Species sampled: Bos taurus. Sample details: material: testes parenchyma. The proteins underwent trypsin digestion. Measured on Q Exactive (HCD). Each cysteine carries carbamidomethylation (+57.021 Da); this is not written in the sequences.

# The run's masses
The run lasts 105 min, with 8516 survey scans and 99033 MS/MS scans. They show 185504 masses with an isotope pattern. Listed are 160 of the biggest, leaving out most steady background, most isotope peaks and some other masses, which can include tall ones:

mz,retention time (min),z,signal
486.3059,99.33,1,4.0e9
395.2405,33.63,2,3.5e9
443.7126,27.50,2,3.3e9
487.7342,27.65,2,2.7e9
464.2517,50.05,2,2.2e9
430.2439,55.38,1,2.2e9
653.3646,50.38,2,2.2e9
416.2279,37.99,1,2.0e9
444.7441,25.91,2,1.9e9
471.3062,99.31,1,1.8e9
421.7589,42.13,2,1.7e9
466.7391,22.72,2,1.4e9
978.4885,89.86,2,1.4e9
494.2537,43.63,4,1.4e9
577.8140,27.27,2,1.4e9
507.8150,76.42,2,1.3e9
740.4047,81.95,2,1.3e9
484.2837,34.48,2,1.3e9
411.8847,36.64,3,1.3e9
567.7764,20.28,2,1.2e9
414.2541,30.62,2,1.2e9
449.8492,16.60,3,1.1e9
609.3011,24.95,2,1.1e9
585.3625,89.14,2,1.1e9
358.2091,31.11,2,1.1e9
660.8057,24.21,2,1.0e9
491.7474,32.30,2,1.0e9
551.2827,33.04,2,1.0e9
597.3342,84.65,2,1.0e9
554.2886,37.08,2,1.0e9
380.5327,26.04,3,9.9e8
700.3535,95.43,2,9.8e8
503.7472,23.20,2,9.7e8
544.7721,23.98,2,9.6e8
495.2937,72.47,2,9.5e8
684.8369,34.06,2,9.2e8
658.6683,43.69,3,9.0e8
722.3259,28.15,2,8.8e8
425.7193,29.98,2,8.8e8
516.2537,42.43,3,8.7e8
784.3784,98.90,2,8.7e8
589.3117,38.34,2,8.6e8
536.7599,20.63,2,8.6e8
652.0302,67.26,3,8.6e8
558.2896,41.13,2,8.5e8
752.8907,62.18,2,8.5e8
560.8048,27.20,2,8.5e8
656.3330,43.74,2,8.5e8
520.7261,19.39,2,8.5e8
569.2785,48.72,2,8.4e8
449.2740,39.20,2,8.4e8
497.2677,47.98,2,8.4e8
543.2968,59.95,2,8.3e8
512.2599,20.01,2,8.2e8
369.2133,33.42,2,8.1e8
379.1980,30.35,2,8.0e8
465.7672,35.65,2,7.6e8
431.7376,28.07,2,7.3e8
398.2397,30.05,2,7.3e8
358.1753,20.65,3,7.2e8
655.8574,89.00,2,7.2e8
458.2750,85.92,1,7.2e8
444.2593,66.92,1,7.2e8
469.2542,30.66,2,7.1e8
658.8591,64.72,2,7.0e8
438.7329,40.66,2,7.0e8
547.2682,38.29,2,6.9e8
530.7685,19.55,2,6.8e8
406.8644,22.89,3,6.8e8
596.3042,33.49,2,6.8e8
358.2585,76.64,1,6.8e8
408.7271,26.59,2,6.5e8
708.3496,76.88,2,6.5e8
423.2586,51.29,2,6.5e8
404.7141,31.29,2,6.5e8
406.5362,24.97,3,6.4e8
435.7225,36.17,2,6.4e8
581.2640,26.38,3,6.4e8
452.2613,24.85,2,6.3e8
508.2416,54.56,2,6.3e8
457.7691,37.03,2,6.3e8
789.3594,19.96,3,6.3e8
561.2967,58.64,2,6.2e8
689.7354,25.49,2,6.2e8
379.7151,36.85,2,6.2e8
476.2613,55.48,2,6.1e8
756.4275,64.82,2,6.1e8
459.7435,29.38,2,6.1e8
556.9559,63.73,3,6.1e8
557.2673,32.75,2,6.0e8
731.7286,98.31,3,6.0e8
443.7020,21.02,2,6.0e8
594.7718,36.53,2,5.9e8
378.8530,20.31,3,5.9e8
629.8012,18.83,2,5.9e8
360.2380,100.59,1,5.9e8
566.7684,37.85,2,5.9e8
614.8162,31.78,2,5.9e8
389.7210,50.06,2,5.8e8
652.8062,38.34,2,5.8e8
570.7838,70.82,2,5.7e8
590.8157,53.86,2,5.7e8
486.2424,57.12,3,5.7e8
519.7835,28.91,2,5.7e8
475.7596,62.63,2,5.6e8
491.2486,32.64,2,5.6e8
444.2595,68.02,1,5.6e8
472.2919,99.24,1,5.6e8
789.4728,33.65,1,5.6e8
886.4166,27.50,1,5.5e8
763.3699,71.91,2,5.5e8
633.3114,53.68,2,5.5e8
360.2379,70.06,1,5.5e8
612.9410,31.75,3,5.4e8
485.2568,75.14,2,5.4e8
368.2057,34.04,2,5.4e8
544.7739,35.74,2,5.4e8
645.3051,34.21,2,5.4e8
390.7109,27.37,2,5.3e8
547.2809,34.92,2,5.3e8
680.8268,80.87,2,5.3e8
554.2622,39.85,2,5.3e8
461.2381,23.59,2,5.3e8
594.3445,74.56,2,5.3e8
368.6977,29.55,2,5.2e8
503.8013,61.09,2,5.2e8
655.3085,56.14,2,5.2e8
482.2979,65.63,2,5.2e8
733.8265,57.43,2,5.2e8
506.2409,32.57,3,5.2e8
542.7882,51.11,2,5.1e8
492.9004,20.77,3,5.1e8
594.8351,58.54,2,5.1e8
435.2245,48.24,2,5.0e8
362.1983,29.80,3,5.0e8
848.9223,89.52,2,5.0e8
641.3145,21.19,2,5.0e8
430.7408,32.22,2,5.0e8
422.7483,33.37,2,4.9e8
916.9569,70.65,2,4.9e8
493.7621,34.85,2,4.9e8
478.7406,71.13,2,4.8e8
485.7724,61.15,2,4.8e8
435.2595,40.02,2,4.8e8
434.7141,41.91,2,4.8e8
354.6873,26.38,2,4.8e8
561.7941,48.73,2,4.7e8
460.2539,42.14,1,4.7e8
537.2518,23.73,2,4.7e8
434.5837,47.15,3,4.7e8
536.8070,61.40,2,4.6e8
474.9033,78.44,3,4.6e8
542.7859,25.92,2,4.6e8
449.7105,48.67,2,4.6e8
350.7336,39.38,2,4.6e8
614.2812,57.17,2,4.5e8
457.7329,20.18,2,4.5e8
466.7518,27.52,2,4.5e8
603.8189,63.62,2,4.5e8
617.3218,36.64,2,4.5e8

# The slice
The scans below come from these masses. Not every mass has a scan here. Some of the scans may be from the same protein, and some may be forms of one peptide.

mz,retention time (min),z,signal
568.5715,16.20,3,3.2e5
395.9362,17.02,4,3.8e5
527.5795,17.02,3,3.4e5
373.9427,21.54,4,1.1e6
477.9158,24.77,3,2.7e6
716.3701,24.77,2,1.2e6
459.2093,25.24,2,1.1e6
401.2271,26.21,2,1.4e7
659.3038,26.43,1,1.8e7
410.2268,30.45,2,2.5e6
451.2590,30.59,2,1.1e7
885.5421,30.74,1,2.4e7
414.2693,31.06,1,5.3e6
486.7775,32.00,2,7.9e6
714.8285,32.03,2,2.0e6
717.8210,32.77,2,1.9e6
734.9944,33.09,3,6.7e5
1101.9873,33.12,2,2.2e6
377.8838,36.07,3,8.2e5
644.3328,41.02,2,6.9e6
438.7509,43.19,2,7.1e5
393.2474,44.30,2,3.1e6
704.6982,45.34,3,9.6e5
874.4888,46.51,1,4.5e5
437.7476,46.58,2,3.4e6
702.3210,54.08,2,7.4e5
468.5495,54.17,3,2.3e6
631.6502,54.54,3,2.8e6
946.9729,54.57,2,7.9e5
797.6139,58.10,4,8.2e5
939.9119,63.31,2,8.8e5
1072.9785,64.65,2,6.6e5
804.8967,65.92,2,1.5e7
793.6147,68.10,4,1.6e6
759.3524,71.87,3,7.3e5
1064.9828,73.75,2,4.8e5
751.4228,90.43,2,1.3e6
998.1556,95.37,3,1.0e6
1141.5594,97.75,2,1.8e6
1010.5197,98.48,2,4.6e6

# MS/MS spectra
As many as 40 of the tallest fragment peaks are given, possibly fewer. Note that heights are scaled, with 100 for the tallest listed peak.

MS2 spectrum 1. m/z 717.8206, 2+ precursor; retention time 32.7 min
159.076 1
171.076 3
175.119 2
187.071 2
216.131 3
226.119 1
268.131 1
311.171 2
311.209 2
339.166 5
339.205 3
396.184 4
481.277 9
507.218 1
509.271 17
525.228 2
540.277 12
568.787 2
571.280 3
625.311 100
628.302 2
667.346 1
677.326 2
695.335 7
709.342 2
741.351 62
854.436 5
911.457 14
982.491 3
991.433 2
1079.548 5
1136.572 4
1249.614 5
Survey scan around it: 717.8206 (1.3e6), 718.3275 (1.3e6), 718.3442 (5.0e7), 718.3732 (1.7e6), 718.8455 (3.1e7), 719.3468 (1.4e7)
Peak identities: 175.119 (y1), 991.433 (y9)
Assignment: TNEVSDDEEALGR, probability 60%
Source protein: A disintegrin and metalloproteinase with thrombospondin motifs 7 (ADAMTS7, F1N2M2), if the peptide is right

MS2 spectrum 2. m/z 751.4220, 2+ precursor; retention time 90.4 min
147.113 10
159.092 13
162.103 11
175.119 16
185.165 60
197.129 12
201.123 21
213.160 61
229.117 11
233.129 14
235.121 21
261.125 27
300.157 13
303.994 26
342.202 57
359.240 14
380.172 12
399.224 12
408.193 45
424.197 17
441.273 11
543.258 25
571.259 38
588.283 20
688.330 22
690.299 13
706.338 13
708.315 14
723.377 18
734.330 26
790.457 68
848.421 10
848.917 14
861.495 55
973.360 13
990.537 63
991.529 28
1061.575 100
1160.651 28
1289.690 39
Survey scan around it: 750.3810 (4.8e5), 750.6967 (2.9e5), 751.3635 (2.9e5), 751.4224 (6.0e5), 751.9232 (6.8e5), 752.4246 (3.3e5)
Peak identities: 175.119 (y1), 185.165 (a2), 201.123 (internal-VE-CO), 213.160 (b2), 229.117 (internal-VE), 300.157 (internal-EVA), 342.202 (b3), 359.240 (y3), 399.224 (internal-VEVA), 441.273 (b4), 790.457 (y7), 861.495 (y8), 990.537 (y9), 1061.575 (y10), 1160.651 (y11), 1289.690 (y12)
Assignment: IVEVAEAGNFLALR, probability 99%
Source protein: A disintegrin and metalloproteinase with thrombospondin motifs 7 (ADAMTS7, F1N2M2)

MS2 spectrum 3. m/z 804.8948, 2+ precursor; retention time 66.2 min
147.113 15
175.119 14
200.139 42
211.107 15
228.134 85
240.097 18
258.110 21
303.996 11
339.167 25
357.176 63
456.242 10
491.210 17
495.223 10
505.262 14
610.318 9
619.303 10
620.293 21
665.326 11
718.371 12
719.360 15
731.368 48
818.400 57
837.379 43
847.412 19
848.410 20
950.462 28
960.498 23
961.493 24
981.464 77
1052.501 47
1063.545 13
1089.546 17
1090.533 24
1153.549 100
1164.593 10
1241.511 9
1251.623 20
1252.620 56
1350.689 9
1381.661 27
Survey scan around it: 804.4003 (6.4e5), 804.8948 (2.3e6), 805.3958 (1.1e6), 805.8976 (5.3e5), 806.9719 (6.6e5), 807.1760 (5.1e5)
Peak identities: 175.119 (y1), 200.139 (a2), 211.107 (b2-NH3), 228.134 (b2), 339.167 (b3-H2O), 357.176 (b3), 456.242 (b4), 610.318 (b6-H2O), 731.368 (y7), 818.400 (y8), 981.464 (y9), 1052.501 (y10), 1153.549 (y11), 1252.620 (y12), 1381.661 (y13)
Assignment: NLEVTAYSPLGSSDR, probability 99%
Source protein: Aldo-keto reductase family 1 member A1 (AKR1A1, Q3ZCJ2)

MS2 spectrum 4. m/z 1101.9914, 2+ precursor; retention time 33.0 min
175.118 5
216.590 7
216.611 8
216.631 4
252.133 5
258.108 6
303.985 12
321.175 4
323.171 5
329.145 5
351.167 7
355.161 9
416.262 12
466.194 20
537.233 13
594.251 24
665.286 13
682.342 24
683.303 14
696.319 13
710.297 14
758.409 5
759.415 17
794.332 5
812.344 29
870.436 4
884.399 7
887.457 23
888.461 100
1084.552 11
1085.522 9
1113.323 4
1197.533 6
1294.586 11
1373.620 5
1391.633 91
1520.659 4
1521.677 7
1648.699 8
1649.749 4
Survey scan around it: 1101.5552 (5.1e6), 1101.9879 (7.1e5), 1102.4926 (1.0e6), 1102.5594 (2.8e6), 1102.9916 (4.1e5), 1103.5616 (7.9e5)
Peak identities: 258.108 (internal-AAD), 321.175 (y3), 329.145 (internal-AADA), 351.167 (b4-H2O), 355.161 (internal-PAAD), 466.194 (b5-H2O), 537.233 (b6-H2O), 594.251 (b7-H2O), 665.286 (b8-H2O), 682.342 (y6), 683.303 (b8), 696.319 (y13++), 794.332 (b9-H2O), 812.344 (b9), 884.399 (y8), 1197.533 (y11), 1294.586 (y12), 1373.620 (y13-H2O), 1391.633 (y13), 1520.659 (y14)
Assignment: EPAADAGAEPPPTDSDPTYSSK, probability 90%
Source protein: Cell cycle and apoptosis regulator 2 (CCAR2, A0AAA9T525)

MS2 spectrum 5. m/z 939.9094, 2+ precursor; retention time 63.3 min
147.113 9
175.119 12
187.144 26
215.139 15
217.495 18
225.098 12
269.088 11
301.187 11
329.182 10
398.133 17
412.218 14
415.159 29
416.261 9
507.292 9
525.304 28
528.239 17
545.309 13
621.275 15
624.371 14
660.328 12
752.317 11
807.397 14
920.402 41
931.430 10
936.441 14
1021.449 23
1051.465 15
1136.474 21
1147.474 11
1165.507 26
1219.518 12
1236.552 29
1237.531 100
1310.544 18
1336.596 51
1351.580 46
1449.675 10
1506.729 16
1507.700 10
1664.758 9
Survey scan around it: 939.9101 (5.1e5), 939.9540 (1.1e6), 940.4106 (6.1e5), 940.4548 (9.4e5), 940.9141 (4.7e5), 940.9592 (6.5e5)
Peak identities: 175.119 (y1), 398.133 (b4-NH3), 415.159 (b4), 416.261 (y3), 528.239 (b5), 545.309 (y4), 660.328 (y5), 807.397 (y6), 936.441 (y7), 1051.465 (y8), 1165.507 (y9), 1219.518 (y10-NH3), 1236.552 (y10), 1351.580 (y11)
Assignment: (+42.01)-SGNNLDANDEFDEQLR, probability 99%
Source protein: 17S U2 SnRNP complex component HTATSF1 (HTATSF1, A0A3Q1ML81)

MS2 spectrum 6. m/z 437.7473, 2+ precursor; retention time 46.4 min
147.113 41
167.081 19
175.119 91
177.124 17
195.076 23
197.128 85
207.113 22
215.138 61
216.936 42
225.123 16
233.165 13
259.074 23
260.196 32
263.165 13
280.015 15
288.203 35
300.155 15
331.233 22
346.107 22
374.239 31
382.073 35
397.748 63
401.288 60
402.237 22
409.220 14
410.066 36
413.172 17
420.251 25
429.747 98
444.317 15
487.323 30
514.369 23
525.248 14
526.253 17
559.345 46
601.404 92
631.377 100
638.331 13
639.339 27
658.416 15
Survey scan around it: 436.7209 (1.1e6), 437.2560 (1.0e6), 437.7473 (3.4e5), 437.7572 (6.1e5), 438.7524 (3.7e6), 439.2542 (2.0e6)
Peak identities: 147.113 (y1), 260.196 (y2), 331.233 (y3), 444.317 (y4), 526.253 (b5-H2O), 559.345 (y5), 658.416 (y6)
Assignment: ESVDLALK, probability 90%
Source protein: 17S U2 SnRNP complex component HTATSF1 (HTATSF1, A0A3Q1ML81)

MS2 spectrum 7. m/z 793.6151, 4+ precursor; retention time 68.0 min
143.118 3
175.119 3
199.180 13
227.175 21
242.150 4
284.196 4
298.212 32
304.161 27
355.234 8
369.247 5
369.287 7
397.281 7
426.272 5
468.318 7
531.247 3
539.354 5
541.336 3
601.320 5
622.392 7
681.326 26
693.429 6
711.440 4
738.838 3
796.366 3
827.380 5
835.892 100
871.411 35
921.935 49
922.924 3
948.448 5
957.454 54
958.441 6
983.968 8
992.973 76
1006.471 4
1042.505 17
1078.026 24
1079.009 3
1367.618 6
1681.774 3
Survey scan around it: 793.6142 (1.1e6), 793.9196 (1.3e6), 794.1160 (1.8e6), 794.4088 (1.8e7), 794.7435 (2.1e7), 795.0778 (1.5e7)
Peak identities: 531.247 (b15+++), 601.320 (y5), 796.366 (b15++), 1006.471 (y8)
Assignment: HFSEHPGTSQANVQAAATEMAFEEPIDEK, probability 60%
Source protein: 17S U2 SnRNP complex component HTATSF1 (HTATSF1, A0A3Q1ML81), if the peptide is right
Likely interfering peptide: LLAVAATAPPDAPNREEVFDER (3+, m/z 794.41): 175.119 (y1), 227.175 (b2), 298.212 (b3), 304.161 (y2), 397.281 (b4), 468.318 (b5), 539.354 (b6), 711.440 (b8)

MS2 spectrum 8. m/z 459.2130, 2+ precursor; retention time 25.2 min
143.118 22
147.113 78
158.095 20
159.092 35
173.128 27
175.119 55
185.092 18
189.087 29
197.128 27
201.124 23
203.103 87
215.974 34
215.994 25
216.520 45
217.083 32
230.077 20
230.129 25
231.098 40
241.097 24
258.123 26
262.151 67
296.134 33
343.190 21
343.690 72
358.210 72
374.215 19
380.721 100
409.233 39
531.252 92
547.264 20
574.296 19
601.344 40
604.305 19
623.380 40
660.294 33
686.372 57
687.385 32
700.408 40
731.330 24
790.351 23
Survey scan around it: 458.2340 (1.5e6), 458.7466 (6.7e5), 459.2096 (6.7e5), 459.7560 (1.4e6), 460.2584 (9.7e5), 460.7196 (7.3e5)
Peak identities: 159.092 (Imm-W), 175.119 (y1), 230.129 (a2), 258.123 (b2), 262.151 (y2), 531.252 (y5), 660.294 (y6), 731.330 (y7)
Assignment: WAEPGDSR, probability 90%
Source protein: A disintegrin and metalloproteinase with thrombospondin motifs 7 (ADAMTS7, F1N2M2)

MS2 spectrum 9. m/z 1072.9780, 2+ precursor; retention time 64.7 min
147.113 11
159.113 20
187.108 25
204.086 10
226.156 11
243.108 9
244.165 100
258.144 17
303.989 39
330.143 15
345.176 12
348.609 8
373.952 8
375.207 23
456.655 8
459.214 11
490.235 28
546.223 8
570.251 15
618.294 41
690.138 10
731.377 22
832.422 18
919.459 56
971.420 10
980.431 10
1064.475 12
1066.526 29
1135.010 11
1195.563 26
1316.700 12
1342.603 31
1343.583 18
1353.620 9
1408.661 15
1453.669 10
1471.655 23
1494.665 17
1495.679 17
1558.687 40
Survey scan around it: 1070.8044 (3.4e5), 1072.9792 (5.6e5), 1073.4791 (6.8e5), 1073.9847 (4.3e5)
Peak identities: 147.113 (y1), 159.113 (a2), 187.108 (b2), 226.156 (y2-H2O), 243.108 (internal-NQ), 244.165 (y2), 258.144 (b3), 330.143 (internal-SNQ), 345.176 (b4), 375.207 (y3), 459.214 (b5), 490.235 (y4), 570.251 (b6-NH3), 618.294 (y5), 731.377 (y6), 832.422 (y7), 919.459 (y8), 971.420 (y17-NH3++), 1064.475 (precursor-NH3++), 1066.526 (y9), 1195.563 (y10), 1342.603 (y11), 1471.655 (y12), 1558.687 (y13)
Assignment: SVASNQSEM(+15.99)EFSTLQDMPK, probability 99%
Source protein: Cell cycle and apoptosis regulator 2 (CCAR2, A0AAA9T525)

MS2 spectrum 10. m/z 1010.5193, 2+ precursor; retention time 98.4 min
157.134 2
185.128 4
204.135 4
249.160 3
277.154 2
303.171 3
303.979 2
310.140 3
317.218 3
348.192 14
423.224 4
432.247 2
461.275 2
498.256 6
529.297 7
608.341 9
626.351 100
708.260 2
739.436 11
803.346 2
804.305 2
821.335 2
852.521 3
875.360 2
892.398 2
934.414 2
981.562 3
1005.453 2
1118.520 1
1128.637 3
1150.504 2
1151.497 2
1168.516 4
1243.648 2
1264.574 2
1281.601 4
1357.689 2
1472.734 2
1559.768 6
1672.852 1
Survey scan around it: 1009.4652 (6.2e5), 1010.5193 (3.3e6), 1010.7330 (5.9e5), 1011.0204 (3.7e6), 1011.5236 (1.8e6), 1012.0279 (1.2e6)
Peak identities: 157.134 (a2), 185.128 (b2), 204.135 (y2), 249.160 (internal-LY-CO), 277.154 (internal-LY), 310.140 (internal-PPD), 317.218 (y3), 348.192 (b3), 423.224 (internal-LPPD), 432.247 (y4), 461.275 (b4), 529.297 (y5), 608.341 (y6-H2O), 626.351 (y6), 739.436 (y7), 852.521 (y8), 892.398 (b8), 981.562 (y9), 1128.637 (y10), 1150.504 (b10-H2O), 1151.497 (b10-NH3), 1168.516 (b10), 1243.648 (y11), 1264.574 (b11-NH3), 1281.601 (b11), 1357.689 (y12), 1472.734 (y13), 1559.768 (y14), 1672.852 (y15)
Assignment: ALYLSDNDFEILPPDIGK, probability 99%
Source protein: Ras suppressor protein 1 (RSU1, Q5E9C0)

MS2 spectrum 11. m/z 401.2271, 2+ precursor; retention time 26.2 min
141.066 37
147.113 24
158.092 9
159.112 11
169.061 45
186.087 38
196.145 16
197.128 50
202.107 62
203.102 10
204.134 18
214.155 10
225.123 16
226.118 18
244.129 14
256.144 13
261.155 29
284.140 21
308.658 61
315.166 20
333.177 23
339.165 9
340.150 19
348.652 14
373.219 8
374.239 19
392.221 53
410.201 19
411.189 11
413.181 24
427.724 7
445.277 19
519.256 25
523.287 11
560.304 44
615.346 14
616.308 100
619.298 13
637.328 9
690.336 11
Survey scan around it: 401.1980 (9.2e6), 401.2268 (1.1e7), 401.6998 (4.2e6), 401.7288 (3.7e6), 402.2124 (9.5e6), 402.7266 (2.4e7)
Peak identities: 147.113 (y1), 214.155 (a2), 225.123 (b2-NH3), 244.129 (y2-NH3), 261.155 (y2), 339.165 (b3-H2O), 340.150 (b3-NH3), 374.239 (y3), 392.221 (precursor-H2O++), 410.201 (b4-H2O), 411.189 (b4-NH3), 445.277 (y4), 523.287 (b5-H2O), 560.304 (y5), 637.328 (b6-H2O)
Assignment: QLDALNK, probability 65%; or QLDAINK, probability 35%
Source protein: Aldo-keto reductase family 1 member A1 (AKR1A1, Q3ZCJ2)

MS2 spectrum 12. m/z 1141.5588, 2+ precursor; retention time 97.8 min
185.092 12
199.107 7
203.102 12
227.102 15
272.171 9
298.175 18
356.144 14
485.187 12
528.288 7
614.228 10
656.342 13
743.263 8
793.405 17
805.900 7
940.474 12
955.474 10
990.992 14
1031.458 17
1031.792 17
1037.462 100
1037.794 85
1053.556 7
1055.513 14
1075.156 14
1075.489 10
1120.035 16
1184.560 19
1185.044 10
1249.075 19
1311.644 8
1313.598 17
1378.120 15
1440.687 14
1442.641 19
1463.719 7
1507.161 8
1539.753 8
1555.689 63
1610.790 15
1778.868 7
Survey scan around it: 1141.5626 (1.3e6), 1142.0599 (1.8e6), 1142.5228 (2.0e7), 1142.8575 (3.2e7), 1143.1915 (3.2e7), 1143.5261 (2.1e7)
Peak identities: 1463.719 (y13), 1778.868 (y16)
Assignment: M(+15.99)SGLVTDVTSLTDSVQELENK, probability 60%
Source protein: Inhibitor of nuclear factor kappa-B kinase-interacting protein (IKBIP, A2VE53), if the peptide is right
Likely interfering peptide: TTIPEEEEEEEEAAEVAVEEELFHQQGAPR (3+, m/z 1142.52): 203.102 (b2), 272.171 (y2), 528.288 (y5), 793.405 (y7), 940.474 (y8), 1053.556 (y9), 1311.644 (y11), 1440.687 (y12), 1539.753 (y13), 1610.790 (y14)

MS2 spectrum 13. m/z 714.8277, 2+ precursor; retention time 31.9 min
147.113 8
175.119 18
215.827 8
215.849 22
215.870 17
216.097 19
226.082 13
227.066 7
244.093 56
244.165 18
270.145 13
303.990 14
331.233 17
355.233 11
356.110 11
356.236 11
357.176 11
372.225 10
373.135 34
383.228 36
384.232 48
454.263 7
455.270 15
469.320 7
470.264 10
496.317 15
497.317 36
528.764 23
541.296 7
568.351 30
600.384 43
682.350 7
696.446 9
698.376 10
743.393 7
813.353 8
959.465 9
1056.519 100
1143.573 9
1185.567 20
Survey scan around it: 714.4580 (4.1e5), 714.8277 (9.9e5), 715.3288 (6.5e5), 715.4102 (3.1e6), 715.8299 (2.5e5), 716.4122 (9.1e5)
Peak identities: 147.113 (y1), 216.097 (a2), 226.082 (b2-H2O), 227.066 (b2-NH3), 244.093 (b2), 244.165 (y2), 356.110 (b3-NH3), 372.225 (y4), 373.135 (b3), 528.764 (y10++), 743.393 (y7), 959.465 (y9), 1056.519 (y10), 1185.567 (y11)
Assignment: NEEPSEEELGAPK, probability 99%
Source protein: Nucleolar RNA helicase 2 (DDX21, A4FV23)

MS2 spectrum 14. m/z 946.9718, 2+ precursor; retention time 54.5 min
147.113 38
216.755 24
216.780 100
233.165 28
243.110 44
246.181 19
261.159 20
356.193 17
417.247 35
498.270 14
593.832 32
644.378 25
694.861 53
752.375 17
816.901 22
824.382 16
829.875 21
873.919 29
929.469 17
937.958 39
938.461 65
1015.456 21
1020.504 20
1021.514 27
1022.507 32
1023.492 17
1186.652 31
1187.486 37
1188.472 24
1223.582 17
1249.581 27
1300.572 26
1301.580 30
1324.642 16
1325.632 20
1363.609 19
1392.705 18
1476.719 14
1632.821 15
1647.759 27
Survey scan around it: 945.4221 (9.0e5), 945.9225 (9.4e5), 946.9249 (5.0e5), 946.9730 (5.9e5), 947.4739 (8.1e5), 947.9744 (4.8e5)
Peak identities: 147.113 (y1), 233.165 (a2), 246.181 (y2), 261.159 (b2), 417.247 (y4), 593.832 (y12++), 644.378 (y7), 694.861 (y14++), 752.375 (y15++), 816.901 (y16++), 824.382 (b16++), 873.919 (b17++), 937.958 (precursor-H2O++), 938.461 (precursor-NH3++), 1186.652 (y12), 1249.581 (b11), 1363.609 (b13), 1476.719 (b14), 1647.759 (b16)
Assignment: LFEDSDERGTVGGLGNVK, probability 99%
Source protein: 17S U2 SnRNP complex component HTATSF1 (HTATSF1, A0A3Q1ML81)

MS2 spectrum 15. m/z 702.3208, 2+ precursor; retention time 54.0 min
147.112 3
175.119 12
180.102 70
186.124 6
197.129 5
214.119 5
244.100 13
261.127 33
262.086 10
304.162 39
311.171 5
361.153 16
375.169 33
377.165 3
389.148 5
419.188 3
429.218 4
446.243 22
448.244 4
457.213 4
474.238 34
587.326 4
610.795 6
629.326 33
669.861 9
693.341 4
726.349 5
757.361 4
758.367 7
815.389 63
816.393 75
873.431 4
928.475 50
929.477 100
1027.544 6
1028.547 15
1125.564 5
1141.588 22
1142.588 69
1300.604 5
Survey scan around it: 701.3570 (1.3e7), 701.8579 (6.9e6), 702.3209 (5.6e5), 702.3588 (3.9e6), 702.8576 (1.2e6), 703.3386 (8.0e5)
Peak identities: 175.119 (y1), 726.349 (y6), 873.431 (y7)
Assignment: AESGWFHVEEGR, probability 90%
Source protein: 17S U2 SnRNP complex component HTATSF1 (HTATSF1, A0A3Q1ML81)
Likely interfering peptide: IM(+15.99)NVIGEPIDER (2+, m/z 701.36): 261.127 (b2), 304.162 (y2), 375.169 (b3), 419.188 (y3), 474.238 (b4), 587.326 (b5), 629.326 (y5), 758.367 (y6), 815.389 (y7), 928.475 (y8), 1027.544 (y9), 1141.588 (y10)

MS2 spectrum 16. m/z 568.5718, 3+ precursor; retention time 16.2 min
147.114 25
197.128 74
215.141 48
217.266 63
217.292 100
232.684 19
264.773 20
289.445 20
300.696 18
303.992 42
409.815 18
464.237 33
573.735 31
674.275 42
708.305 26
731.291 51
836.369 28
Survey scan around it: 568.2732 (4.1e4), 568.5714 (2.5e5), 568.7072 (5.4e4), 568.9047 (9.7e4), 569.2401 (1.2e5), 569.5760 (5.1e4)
Peak identities: nothing assigned
Assignment: no confident match

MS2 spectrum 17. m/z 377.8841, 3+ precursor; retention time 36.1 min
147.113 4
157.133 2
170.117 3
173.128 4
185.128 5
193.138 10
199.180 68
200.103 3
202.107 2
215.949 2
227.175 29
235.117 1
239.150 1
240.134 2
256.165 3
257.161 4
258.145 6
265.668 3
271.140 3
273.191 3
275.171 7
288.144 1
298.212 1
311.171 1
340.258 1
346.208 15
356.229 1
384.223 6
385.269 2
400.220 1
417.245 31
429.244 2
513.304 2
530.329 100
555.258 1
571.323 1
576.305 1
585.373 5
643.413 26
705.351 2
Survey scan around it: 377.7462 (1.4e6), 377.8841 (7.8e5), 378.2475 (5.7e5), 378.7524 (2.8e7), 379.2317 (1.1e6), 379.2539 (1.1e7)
Peak identities: 147.113 (y1), 199.180 (a2), 227.175 (b2), 576.305 (y5), 705.351 (y6)
Assignment: LLSLESDRAK, probability 70%; or EAKAKSLEQK, probability 10%
Source protein: Inhibitor of nuclear factor kappa-B kinase-interacting protein (IKBIP, A2VE53), if the peptide is right

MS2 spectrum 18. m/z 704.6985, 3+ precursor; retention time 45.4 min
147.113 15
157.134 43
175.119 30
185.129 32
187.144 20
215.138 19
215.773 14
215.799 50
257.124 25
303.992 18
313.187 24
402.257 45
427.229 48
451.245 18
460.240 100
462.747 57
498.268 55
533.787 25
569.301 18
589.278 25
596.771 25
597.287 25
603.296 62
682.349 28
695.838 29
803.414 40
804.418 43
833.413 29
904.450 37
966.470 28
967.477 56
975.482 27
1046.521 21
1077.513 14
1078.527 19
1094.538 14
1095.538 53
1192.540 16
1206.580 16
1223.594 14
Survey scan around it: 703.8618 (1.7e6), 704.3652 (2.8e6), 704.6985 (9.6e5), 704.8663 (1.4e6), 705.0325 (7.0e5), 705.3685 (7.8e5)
Peak identities: 147.113 (y1), 157.134 (a2), 185.129 (b2), 313.187 (b3), 569.301 (b5), 833.413 (y8), 904.450 (y9), 975.482 (y10), 1046.521 (y11)
Assignment: LAQQQAAAAAAAAAATNQQGSAK, probability 90%
Source protein: F-box-like/WD repeat-containing protein TBL1XR1 (TBL1XR1, A0A3Q1LYN1)

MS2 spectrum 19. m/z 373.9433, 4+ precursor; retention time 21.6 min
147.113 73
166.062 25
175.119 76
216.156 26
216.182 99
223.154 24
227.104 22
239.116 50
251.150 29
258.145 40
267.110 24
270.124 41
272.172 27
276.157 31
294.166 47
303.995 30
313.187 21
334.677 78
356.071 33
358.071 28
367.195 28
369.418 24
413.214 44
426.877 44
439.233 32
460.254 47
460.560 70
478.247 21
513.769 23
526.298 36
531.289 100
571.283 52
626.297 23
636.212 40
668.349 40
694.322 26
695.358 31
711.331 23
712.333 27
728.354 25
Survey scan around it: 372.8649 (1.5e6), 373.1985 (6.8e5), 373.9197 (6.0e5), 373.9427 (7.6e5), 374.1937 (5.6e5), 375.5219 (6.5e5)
Peak identities: 175.119 (y1), 223.154 (internal-IH-CO), 239.116 (internal-TH), 251.150 (internal-IH), 272.172 (y2), 334.677 (y6++), 413.214 (b8++), 426.877 (y12+++), 460.254 (y4), 460.560 (y13+++), 478.247 (y9++), 513.769 (y10++), 531.289 (y5), 571.283 (y11++), 668.349 (y6), 694.322 (b7-H2O), 712.333 (b7)
Assignment: LTHDASSIHASTPR, probability 99%
Source protein: WD repeat domain 47 (WDR47, A0AAA9TQT5)

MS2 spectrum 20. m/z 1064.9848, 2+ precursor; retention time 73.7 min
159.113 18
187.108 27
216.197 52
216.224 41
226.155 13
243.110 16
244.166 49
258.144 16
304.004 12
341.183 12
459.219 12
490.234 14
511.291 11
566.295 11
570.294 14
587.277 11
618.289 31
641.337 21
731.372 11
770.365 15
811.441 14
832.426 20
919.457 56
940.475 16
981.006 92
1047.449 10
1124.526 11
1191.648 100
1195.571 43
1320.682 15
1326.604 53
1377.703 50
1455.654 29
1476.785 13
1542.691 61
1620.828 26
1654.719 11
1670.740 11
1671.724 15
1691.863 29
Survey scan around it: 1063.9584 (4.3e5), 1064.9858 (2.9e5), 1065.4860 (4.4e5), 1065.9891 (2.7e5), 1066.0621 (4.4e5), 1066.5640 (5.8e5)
Against scan 9, this peptide measures about 15.99 Da lighter. Recurring here: scan 9's b5, y2, y4, y5, y6, y7, y8 and y10. Shifted by that mass: that scan's y11 to 1326.604, y12 to 1455.654, y13 to 1542.691.
Peak identities: 159.113 (a2), 187.108 (b2), 226.155 (y2-H2O), 243.110 (internal-NQ), 244.166 (y2), 258.144 (b3), 459.219 (b5), 490.234 (y4), 587.277 (b6), 618.289 (y5), 731.372 (y6), 832.426 (y7), 919.457 (y8), 1195.571 (y10), 1326.604 (y11), 1455.654 (y12), 1542.691 (y13), 1670.740 (y14)
Assignment: SVASNQSEMEFSTLQDMPK, probability 99%
Source protein: Cell cycle and apoptosis regulator 2 (CCAR2, A0AAA9T525)

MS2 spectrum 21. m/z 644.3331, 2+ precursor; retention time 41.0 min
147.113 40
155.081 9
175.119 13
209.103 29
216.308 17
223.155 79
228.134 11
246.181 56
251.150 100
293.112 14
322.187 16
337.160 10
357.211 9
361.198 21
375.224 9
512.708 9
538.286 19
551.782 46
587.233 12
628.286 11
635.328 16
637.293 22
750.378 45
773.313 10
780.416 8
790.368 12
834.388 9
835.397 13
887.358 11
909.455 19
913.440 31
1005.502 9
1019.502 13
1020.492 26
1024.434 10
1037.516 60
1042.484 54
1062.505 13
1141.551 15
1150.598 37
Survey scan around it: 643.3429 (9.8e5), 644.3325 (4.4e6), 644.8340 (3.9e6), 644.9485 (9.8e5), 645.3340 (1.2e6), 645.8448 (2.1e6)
Peak identities: 147.113 (y1), 223.155 (a2), 246.181 (y2), 251.150 (b2), 293.112 (internal-YE), 357.211 (y3-H2O), 361.198 (b3-H2O), 375.224 (y3), 538.286 (y4), 635.328 (precursor-H2O++), 637.293 (b5), 750.378 (b6), 780.416 (y6), 909.455 (y7), 913.440 (b7), 1019.502 (y8-H2O), 1020.492 (y8-NH3), 1037.516 (y8), 1042.484 (b8), 1141.551 (b9), 1150.598 (y9)
Assignment: HLQEEIYEVK, probability 99%
Source protein: Inhibitor of nuclear factor kappa-B kinase-interacting protein (IKBIP, A2VE53)
Likely interfering peptide: AHQLVM(+15.99)EGYNWCHDR (3+, m/z 644.61): 175.119 (y1), 209.103 (b2), 337.160 (b3), 587.233 (y4), 773.313 (y5), 887.358 (y6)

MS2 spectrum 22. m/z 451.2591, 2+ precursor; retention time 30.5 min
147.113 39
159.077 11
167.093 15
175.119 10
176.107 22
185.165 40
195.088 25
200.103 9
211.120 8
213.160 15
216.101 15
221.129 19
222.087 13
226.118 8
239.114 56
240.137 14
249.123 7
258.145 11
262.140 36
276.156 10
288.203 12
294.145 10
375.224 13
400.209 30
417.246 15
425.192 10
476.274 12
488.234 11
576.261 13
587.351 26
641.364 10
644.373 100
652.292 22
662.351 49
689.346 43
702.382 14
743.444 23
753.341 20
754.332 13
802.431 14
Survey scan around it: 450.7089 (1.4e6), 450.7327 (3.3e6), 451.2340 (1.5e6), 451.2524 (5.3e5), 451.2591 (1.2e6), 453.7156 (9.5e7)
Against scan 14, this peptide measures about 991.43 Da lighter. Shared peaks include scan 14's y1, y4 and y7.
Peak identities: 147.113 (y1), 159.077 (b2), 240.137 (b3-H2O), 258.145 (b3), 417.246 (y4), 587.351 (y6), 644.373 (y7), 743.444 (y8)
Assignment: GTVGGLGNVK, probability 99%
Source protein: 17S U2 SnRNP complex component HTATSF1 (HTATSF1, A0A3Q1ML81)
Likely interfering peptide: THWTLDK (2+, m/z 450.73): 239.114 (b2), 262.140 (y2), 375.224 (y3), 425.192 (b3), 476.274 (y4), 662.351 (y5)

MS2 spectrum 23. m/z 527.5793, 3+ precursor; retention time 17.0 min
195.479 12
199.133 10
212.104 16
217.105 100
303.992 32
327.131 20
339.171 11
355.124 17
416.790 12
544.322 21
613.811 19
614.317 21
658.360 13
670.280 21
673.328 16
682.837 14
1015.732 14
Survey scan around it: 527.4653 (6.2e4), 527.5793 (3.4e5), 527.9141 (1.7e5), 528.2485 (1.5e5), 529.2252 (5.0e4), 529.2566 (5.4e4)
Peak identities: 327.131 (internal-PND), 355.124 (b3), 544.322 (y5), 613.811 (y11++), 614.317 (y11++ M+1), 658.360 (y6), 673.328 (y12-H2O++)
Assignment: GCHPNDIENPRGSK, probability 60%
Source protein: Integrin beta-1 (ITGB1, P53712), if the peptide is right

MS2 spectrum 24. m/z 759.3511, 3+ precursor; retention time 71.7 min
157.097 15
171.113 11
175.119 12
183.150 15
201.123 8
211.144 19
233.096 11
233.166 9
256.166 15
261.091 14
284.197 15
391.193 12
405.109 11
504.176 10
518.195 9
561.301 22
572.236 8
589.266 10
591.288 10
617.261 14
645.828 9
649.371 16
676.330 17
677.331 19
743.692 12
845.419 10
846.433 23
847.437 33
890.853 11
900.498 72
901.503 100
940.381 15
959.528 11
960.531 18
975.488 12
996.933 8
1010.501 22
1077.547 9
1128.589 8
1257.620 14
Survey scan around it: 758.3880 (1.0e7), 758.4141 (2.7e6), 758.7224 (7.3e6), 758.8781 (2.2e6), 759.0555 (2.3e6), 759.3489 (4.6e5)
Peak identities: 171.113 (b2), 284.197 (b3), 617.261 (y11++), 890.853 (y16++), 940.381 (y17++), 996.933 (y18++)
Assignment: VAILVDDMADTCGTICHAADK, probability 90%
Source protein: Ribose-phosphate pyrophosphokinase 1 (PRPS1, Q2HJ58)

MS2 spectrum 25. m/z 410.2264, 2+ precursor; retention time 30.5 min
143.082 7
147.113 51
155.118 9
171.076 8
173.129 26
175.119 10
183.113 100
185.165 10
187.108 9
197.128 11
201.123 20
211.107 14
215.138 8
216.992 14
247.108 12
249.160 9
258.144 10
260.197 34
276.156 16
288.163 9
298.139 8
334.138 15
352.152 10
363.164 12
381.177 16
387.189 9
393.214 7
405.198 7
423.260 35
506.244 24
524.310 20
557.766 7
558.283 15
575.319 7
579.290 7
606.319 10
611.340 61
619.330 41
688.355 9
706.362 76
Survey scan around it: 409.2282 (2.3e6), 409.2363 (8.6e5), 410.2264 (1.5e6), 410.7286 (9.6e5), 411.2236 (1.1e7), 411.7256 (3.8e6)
Peak identities: 147.113 (y1), 173.129 (a2), 183.113 (b2-H2O), 197.128 (internal-LT-H2O), 201.123 (b2), 215.138 (internal-LT), 258.144 (y2-H2O), 276.156 (y2), 387.189 (y3-H2O), 405.198 (y3), 506.244 (y4), 619.330 (y5), 688.355 (y6-H2O), 706.362 (y6)
Assignment: LSLTEEK, probability 99%
Source protein: ATP binding cassette subfamily D member 1 (ABCD1, Q2KJ57)

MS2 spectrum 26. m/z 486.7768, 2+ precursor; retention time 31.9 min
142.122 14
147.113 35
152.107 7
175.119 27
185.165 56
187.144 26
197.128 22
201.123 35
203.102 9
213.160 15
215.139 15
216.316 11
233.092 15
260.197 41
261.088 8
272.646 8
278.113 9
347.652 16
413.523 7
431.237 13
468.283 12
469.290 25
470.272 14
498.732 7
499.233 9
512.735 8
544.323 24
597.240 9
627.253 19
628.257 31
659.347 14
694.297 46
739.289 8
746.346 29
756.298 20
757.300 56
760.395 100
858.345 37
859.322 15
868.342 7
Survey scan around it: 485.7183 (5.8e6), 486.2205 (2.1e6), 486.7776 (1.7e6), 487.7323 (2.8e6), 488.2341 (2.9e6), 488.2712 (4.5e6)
Peak identities: 175.119 (y1), 185.165 (a2), 213.160 (b2), 431.237 (y3), 544.323 (y4), 659.347 (y5), 760.395 (y6)
Assignment: LVTDLQQR, probability 99%
Source protein: Inhibitor of nuclear factor kappa-B kinase-interacting protein (IKBIP, A2VE53)

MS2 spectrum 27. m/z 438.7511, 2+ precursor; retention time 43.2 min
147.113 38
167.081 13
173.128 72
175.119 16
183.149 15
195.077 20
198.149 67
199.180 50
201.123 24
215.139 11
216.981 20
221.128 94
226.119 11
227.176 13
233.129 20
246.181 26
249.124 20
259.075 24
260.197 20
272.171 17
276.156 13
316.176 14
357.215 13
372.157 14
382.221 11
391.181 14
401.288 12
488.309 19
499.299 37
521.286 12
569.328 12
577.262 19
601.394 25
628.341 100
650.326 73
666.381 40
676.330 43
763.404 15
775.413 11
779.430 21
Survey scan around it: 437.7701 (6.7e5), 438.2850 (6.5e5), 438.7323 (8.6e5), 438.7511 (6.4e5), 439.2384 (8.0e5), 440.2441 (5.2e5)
Peak identities: 175.119 (y1), 199.180 (a2), 227.176 (b2), 521.286 (y4), 650.326 (y5), 763.404 (y6)
Assignment: LIEQAFR, probability 50%; or LLEQAFR, probability 50%
Source protein: Forkhead box protein K2 (FOXK2, A0AAA9TJ50)

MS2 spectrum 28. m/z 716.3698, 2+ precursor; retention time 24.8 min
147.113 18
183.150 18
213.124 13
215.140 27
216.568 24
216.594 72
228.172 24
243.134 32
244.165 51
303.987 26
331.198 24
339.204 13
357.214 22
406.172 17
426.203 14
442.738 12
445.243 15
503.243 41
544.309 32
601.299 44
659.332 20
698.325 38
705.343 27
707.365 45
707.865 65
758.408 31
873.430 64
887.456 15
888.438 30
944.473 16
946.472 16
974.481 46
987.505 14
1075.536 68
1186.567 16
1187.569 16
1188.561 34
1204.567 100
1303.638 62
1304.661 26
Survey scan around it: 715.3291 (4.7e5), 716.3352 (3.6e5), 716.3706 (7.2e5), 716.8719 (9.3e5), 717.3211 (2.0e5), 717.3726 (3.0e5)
Peak identities: 147.113 (y1), 228.172 (b2), 244.165 (y2), 331.198 (y3), 339.204 (b3-H2O), 357.214 (b3), 445.243 (y4), 544.309 (y5), 659.332 (y6), 707.365 (precursor-H2O++), 707.865 (precursor-NH3++), 758.408 (y7), 887.456 (y8), 888.438 (b8), 974.481 (y9), 987.505 (b9), 1075.536 (y10), 1186.567 (y11-H2O), 1187.569 (y11-H2O M+1), 1188.561 (b11), 1204.567 (y11), 1303.638 (y12)
Assignment: KVETSEVDVNSPK, probability 99%
Source protein: Nucleolar RNA helicase 2 (DDX21, A4FV23)

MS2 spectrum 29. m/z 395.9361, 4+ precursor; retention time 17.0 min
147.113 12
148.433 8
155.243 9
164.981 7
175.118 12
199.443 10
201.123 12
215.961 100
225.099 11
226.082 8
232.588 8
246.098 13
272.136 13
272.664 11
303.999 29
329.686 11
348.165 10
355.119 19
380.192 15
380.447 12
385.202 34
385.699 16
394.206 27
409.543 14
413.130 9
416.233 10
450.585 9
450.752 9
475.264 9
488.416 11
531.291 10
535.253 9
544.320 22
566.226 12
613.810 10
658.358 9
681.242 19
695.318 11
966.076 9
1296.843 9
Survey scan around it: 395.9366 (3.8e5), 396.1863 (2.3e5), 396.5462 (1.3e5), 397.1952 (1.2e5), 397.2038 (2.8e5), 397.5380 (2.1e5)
Peak identities: 147.113 (y1), 272.664 (y5++), 329.686 (y6++), 355.119 (b3), 385.202 (y7-H2O++), 394.206 (y7++), 409.543 (y11+++), 450.752 (y8++), 544.320 (y5), 613.810 (y11++), 658.358 (y6), 681.242 (b6)
Assignment: GCHPNDIENPRGSK, probability 90%
Source protein: Integrin beta-1 (ITGB1, P53712)

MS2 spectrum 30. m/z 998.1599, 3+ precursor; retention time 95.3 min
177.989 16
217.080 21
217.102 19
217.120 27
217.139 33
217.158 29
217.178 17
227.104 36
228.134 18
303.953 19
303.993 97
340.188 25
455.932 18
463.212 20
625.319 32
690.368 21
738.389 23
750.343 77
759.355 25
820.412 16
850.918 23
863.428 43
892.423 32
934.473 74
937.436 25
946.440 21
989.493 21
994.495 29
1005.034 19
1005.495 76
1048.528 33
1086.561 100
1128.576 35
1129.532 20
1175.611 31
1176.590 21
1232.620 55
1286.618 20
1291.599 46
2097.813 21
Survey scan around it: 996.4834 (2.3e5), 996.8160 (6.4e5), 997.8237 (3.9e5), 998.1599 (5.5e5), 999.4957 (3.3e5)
Peak identities: 227.104 (internal-PE), 228.134 (internal-VQ), 340.188 (internal-PEL), 750.343 (y7), 759.355 (b14++), 820.412 (b8), 850.918 (y17++), 863.428 (y8), 934.473 (y9), 937.436 (b18++), 1005.495 (y10), 1048.528 (b10), 1175.611 (y12), 1176.590 (b11), 1232.620 (y13), 1291.599 (b12)
Assignment: APACHLLGEVQDPELEGGLAAISACDGLK via the M+1 peak, probability 90%
Source protein: A disintegrin and metalloproteinase with thrombospondin motifs 7 (ADAMTS7, F1N2M2)

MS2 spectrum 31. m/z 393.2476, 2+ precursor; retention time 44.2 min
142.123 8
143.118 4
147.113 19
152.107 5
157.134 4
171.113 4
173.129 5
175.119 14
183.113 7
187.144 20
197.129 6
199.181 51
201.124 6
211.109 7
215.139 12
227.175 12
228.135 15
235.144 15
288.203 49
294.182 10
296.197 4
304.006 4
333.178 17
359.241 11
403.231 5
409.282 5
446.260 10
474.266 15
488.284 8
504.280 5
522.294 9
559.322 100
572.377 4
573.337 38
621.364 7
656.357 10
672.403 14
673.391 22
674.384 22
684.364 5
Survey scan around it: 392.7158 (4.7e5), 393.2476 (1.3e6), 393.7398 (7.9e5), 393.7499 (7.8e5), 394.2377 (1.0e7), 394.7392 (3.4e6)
Peak identities: 175.119 (y1), 199.181 (a2), 227.175 (b2), 288.203 (y2), 359.241 (y3), 488.284 (y4), 559.322 (y5), 672.403 (y6)
Assignment: ILAEAIR, probability 90%
Source protein: Ribose-phosphate pyrophosphokinase 1 (PRPS1, Q2HJ58) (or a close relative)

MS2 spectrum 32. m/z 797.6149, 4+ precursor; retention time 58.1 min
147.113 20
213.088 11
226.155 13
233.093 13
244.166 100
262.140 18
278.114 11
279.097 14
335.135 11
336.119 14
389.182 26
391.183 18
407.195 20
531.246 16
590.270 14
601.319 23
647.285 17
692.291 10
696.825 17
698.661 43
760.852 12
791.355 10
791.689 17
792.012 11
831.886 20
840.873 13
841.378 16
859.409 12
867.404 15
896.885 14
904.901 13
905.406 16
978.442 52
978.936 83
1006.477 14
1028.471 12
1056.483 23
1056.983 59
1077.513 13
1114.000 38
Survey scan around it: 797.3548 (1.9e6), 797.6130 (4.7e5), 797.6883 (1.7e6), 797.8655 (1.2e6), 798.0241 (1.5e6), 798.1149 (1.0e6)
Peak identities: 147.113 (y1), 391.183 (y3), 531.246 (b15+++), 590.270 (b11++), 601.319 (y5), 647.285 (b12++), 696.825 (b13++), 760.852 (b14++), 831.886 (b16++), 859.409 (y7), 867.404 (b17++), 1006.477 (y8), 1077.513 (y9)
Assignment: HFSEHPGTSQANVQAAATEM(+15.99)AFEEPIDEK, probability 90%
Source protein: 17S U2 SnRNP complex component HTATSF1 (HTATSF1, A0A3Q1ML81)

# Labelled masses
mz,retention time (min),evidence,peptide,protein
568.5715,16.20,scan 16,unassigned,-
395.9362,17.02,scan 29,GCHPNDIENPRGSK,ITGB1
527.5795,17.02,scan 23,GCHPNDIENPRGSK (uncertain),"ITGB1, if the peptide is right"
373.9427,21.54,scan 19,LTHDASSIHASTPR,WDR47
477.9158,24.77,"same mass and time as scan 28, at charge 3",KVETSEVDVNSPK,DDX21
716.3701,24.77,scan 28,KVETSEVDVNSPK,DDX21
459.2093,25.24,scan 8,WAEPGDSR,ADAMTS7
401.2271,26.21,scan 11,QLDALNK (I or L uncertain),AKR1A1
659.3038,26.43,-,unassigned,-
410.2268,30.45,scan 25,LSLTEEK,ABCD1
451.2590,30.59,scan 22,GTVGGLGNVK,HTATSF1
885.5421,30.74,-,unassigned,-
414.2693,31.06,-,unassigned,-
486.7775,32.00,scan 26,LVTDLQQR,IKBIP
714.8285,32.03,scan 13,NEEPSEEELGAPK,DDX21
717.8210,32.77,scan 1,TNEVSDDEEALGR (uncertain),"ADAMTS7, if the peptide is right"
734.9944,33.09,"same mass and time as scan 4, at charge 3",EPAADAGAEPPPTDSDPTYSSK,CCAR2
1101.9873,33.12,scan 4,EPAADAGAEPPPTDSDPTYSSK,CCAR2
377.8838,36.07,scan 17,LLSLESDRAK (uncertain),"IKBIP, if the peptide is right"
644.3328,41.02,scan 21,HLQEEIYEVK,IKBIP
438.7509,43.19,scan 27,LIEQAFR (I or L uncertain),FOXK2
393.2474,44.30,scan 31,ILAEAIR,PRPS1 (or a close relative)
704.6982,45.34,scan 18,LAQQQAAAAAAAAAATNQQGSAK,TBL1XR1
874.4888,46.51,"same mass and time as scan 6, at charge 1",ESVDLALK,HTATSF1
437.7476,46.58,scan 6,ESVDLALK,HTATSF1
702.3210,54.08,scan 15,AESGWFHVEEGR,HTATSF1
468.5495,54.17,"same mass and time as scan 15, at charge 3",AESGWFHVEEGR,HTATSF1
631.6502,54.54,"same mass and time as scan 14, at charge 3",LFEDSDERGTVGGLGNVK,HTATSF1
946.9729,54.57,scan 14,LFEDSDERGTVGGLGNVK,HTATSF1
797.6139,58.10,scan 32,HFSEHPGTSQANVQAAATEM(+15.99)AFEEPIDEK,HTATSF1
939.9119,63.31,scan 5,(+42.01)-SGNNLDANDEFDEQLR,HTATSF1
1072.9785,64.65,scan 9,SVASNQSEM(+15.99)EFSTLQDMPK,CCAR2
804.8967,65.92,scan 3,NLEVTAYSPLGSSDR,AKR1A1
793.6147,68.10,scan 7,HFSEHPGTSQANVQAAATEMAFEEPIDEK (uncertain),"HTATSF1, if the peptide is right"
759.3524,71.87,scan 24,VAILVDDMADTCGTICHAADK,PRPS1
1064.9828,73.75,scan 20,SVASNQSEMEFSTLQDMPK,CCAR2
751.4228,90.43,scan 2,IVEVAEAGNFLALR,ADAMTS7
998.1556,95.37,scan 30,APACHLLGEVQDPELEGGLAAISACDGLK via the M+1 peak,ADAMTS7
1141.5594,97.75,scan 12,M(+15.99)SGLVTDVTSLTDSVQELENK (uncertain),"IKBIP, if the peptide is right"
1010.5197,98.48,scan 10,ALYLSDNDFEILPPDIGK,RSU1

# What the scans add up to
- Scans 2, 8 and 30: 3 peptides of A disintegrin and metalloproteinase with thrombospondin motifs 7 (ADAMTS7, F1N2M2). These scans cover residues 125-153, 192-199 and 727-740 of its 1681 residues. Scan 1 may belong here too.
- Scans 3 and 11: 2 peptides of Aldo-keto reductase family 1 member A1 (AKR1A1, Q3ZCJ2). These scans cover residues 204-218 and 288-294 of its 325 residues.
- Scans 4, 9 and 20: 2 peptides of Cell cycle and apoptosis regulator 2 (CCAR2, A0AAA9T525). These scans cover residues 288-309 and 667-685 of its 946 residues.
- Scans 5, 6, 14, 15, 22 and 32: 6 peptides of 17S U2 SnRNP complex component HTATSF1 (HTATSF1, A0A3Q1ML81). These scans cover residues 2-17, 120-131, 192-199, 401-429 and 733-750 of its 773 residues. Scan 7 may belong here too.
- Scans 13 and 28: 2 peptides of Nucleolar RNA helicase 2 (DDX21, A4FV23). These scans cover residues 62-74 and 119-131 of its 784 residues.
- Scans 21 and 26: 2 peptides of Inhibitor of nuclear factor kappa-B kinase-interacting protein (IKBIP, A2VE53). These scans cover residues 120-129 and 307-314 of its 349 residues. Scans 12 and 17 may belong here too.
- Scans 24 and 31: 2 peptides of Ribose-phosphate pyrophosphokinase 1 (PRPS1, Q2HJ58). These scans cover residues 215-235 and 295-301 of its 318 residues. 1 of the peptides could also come from a close relative.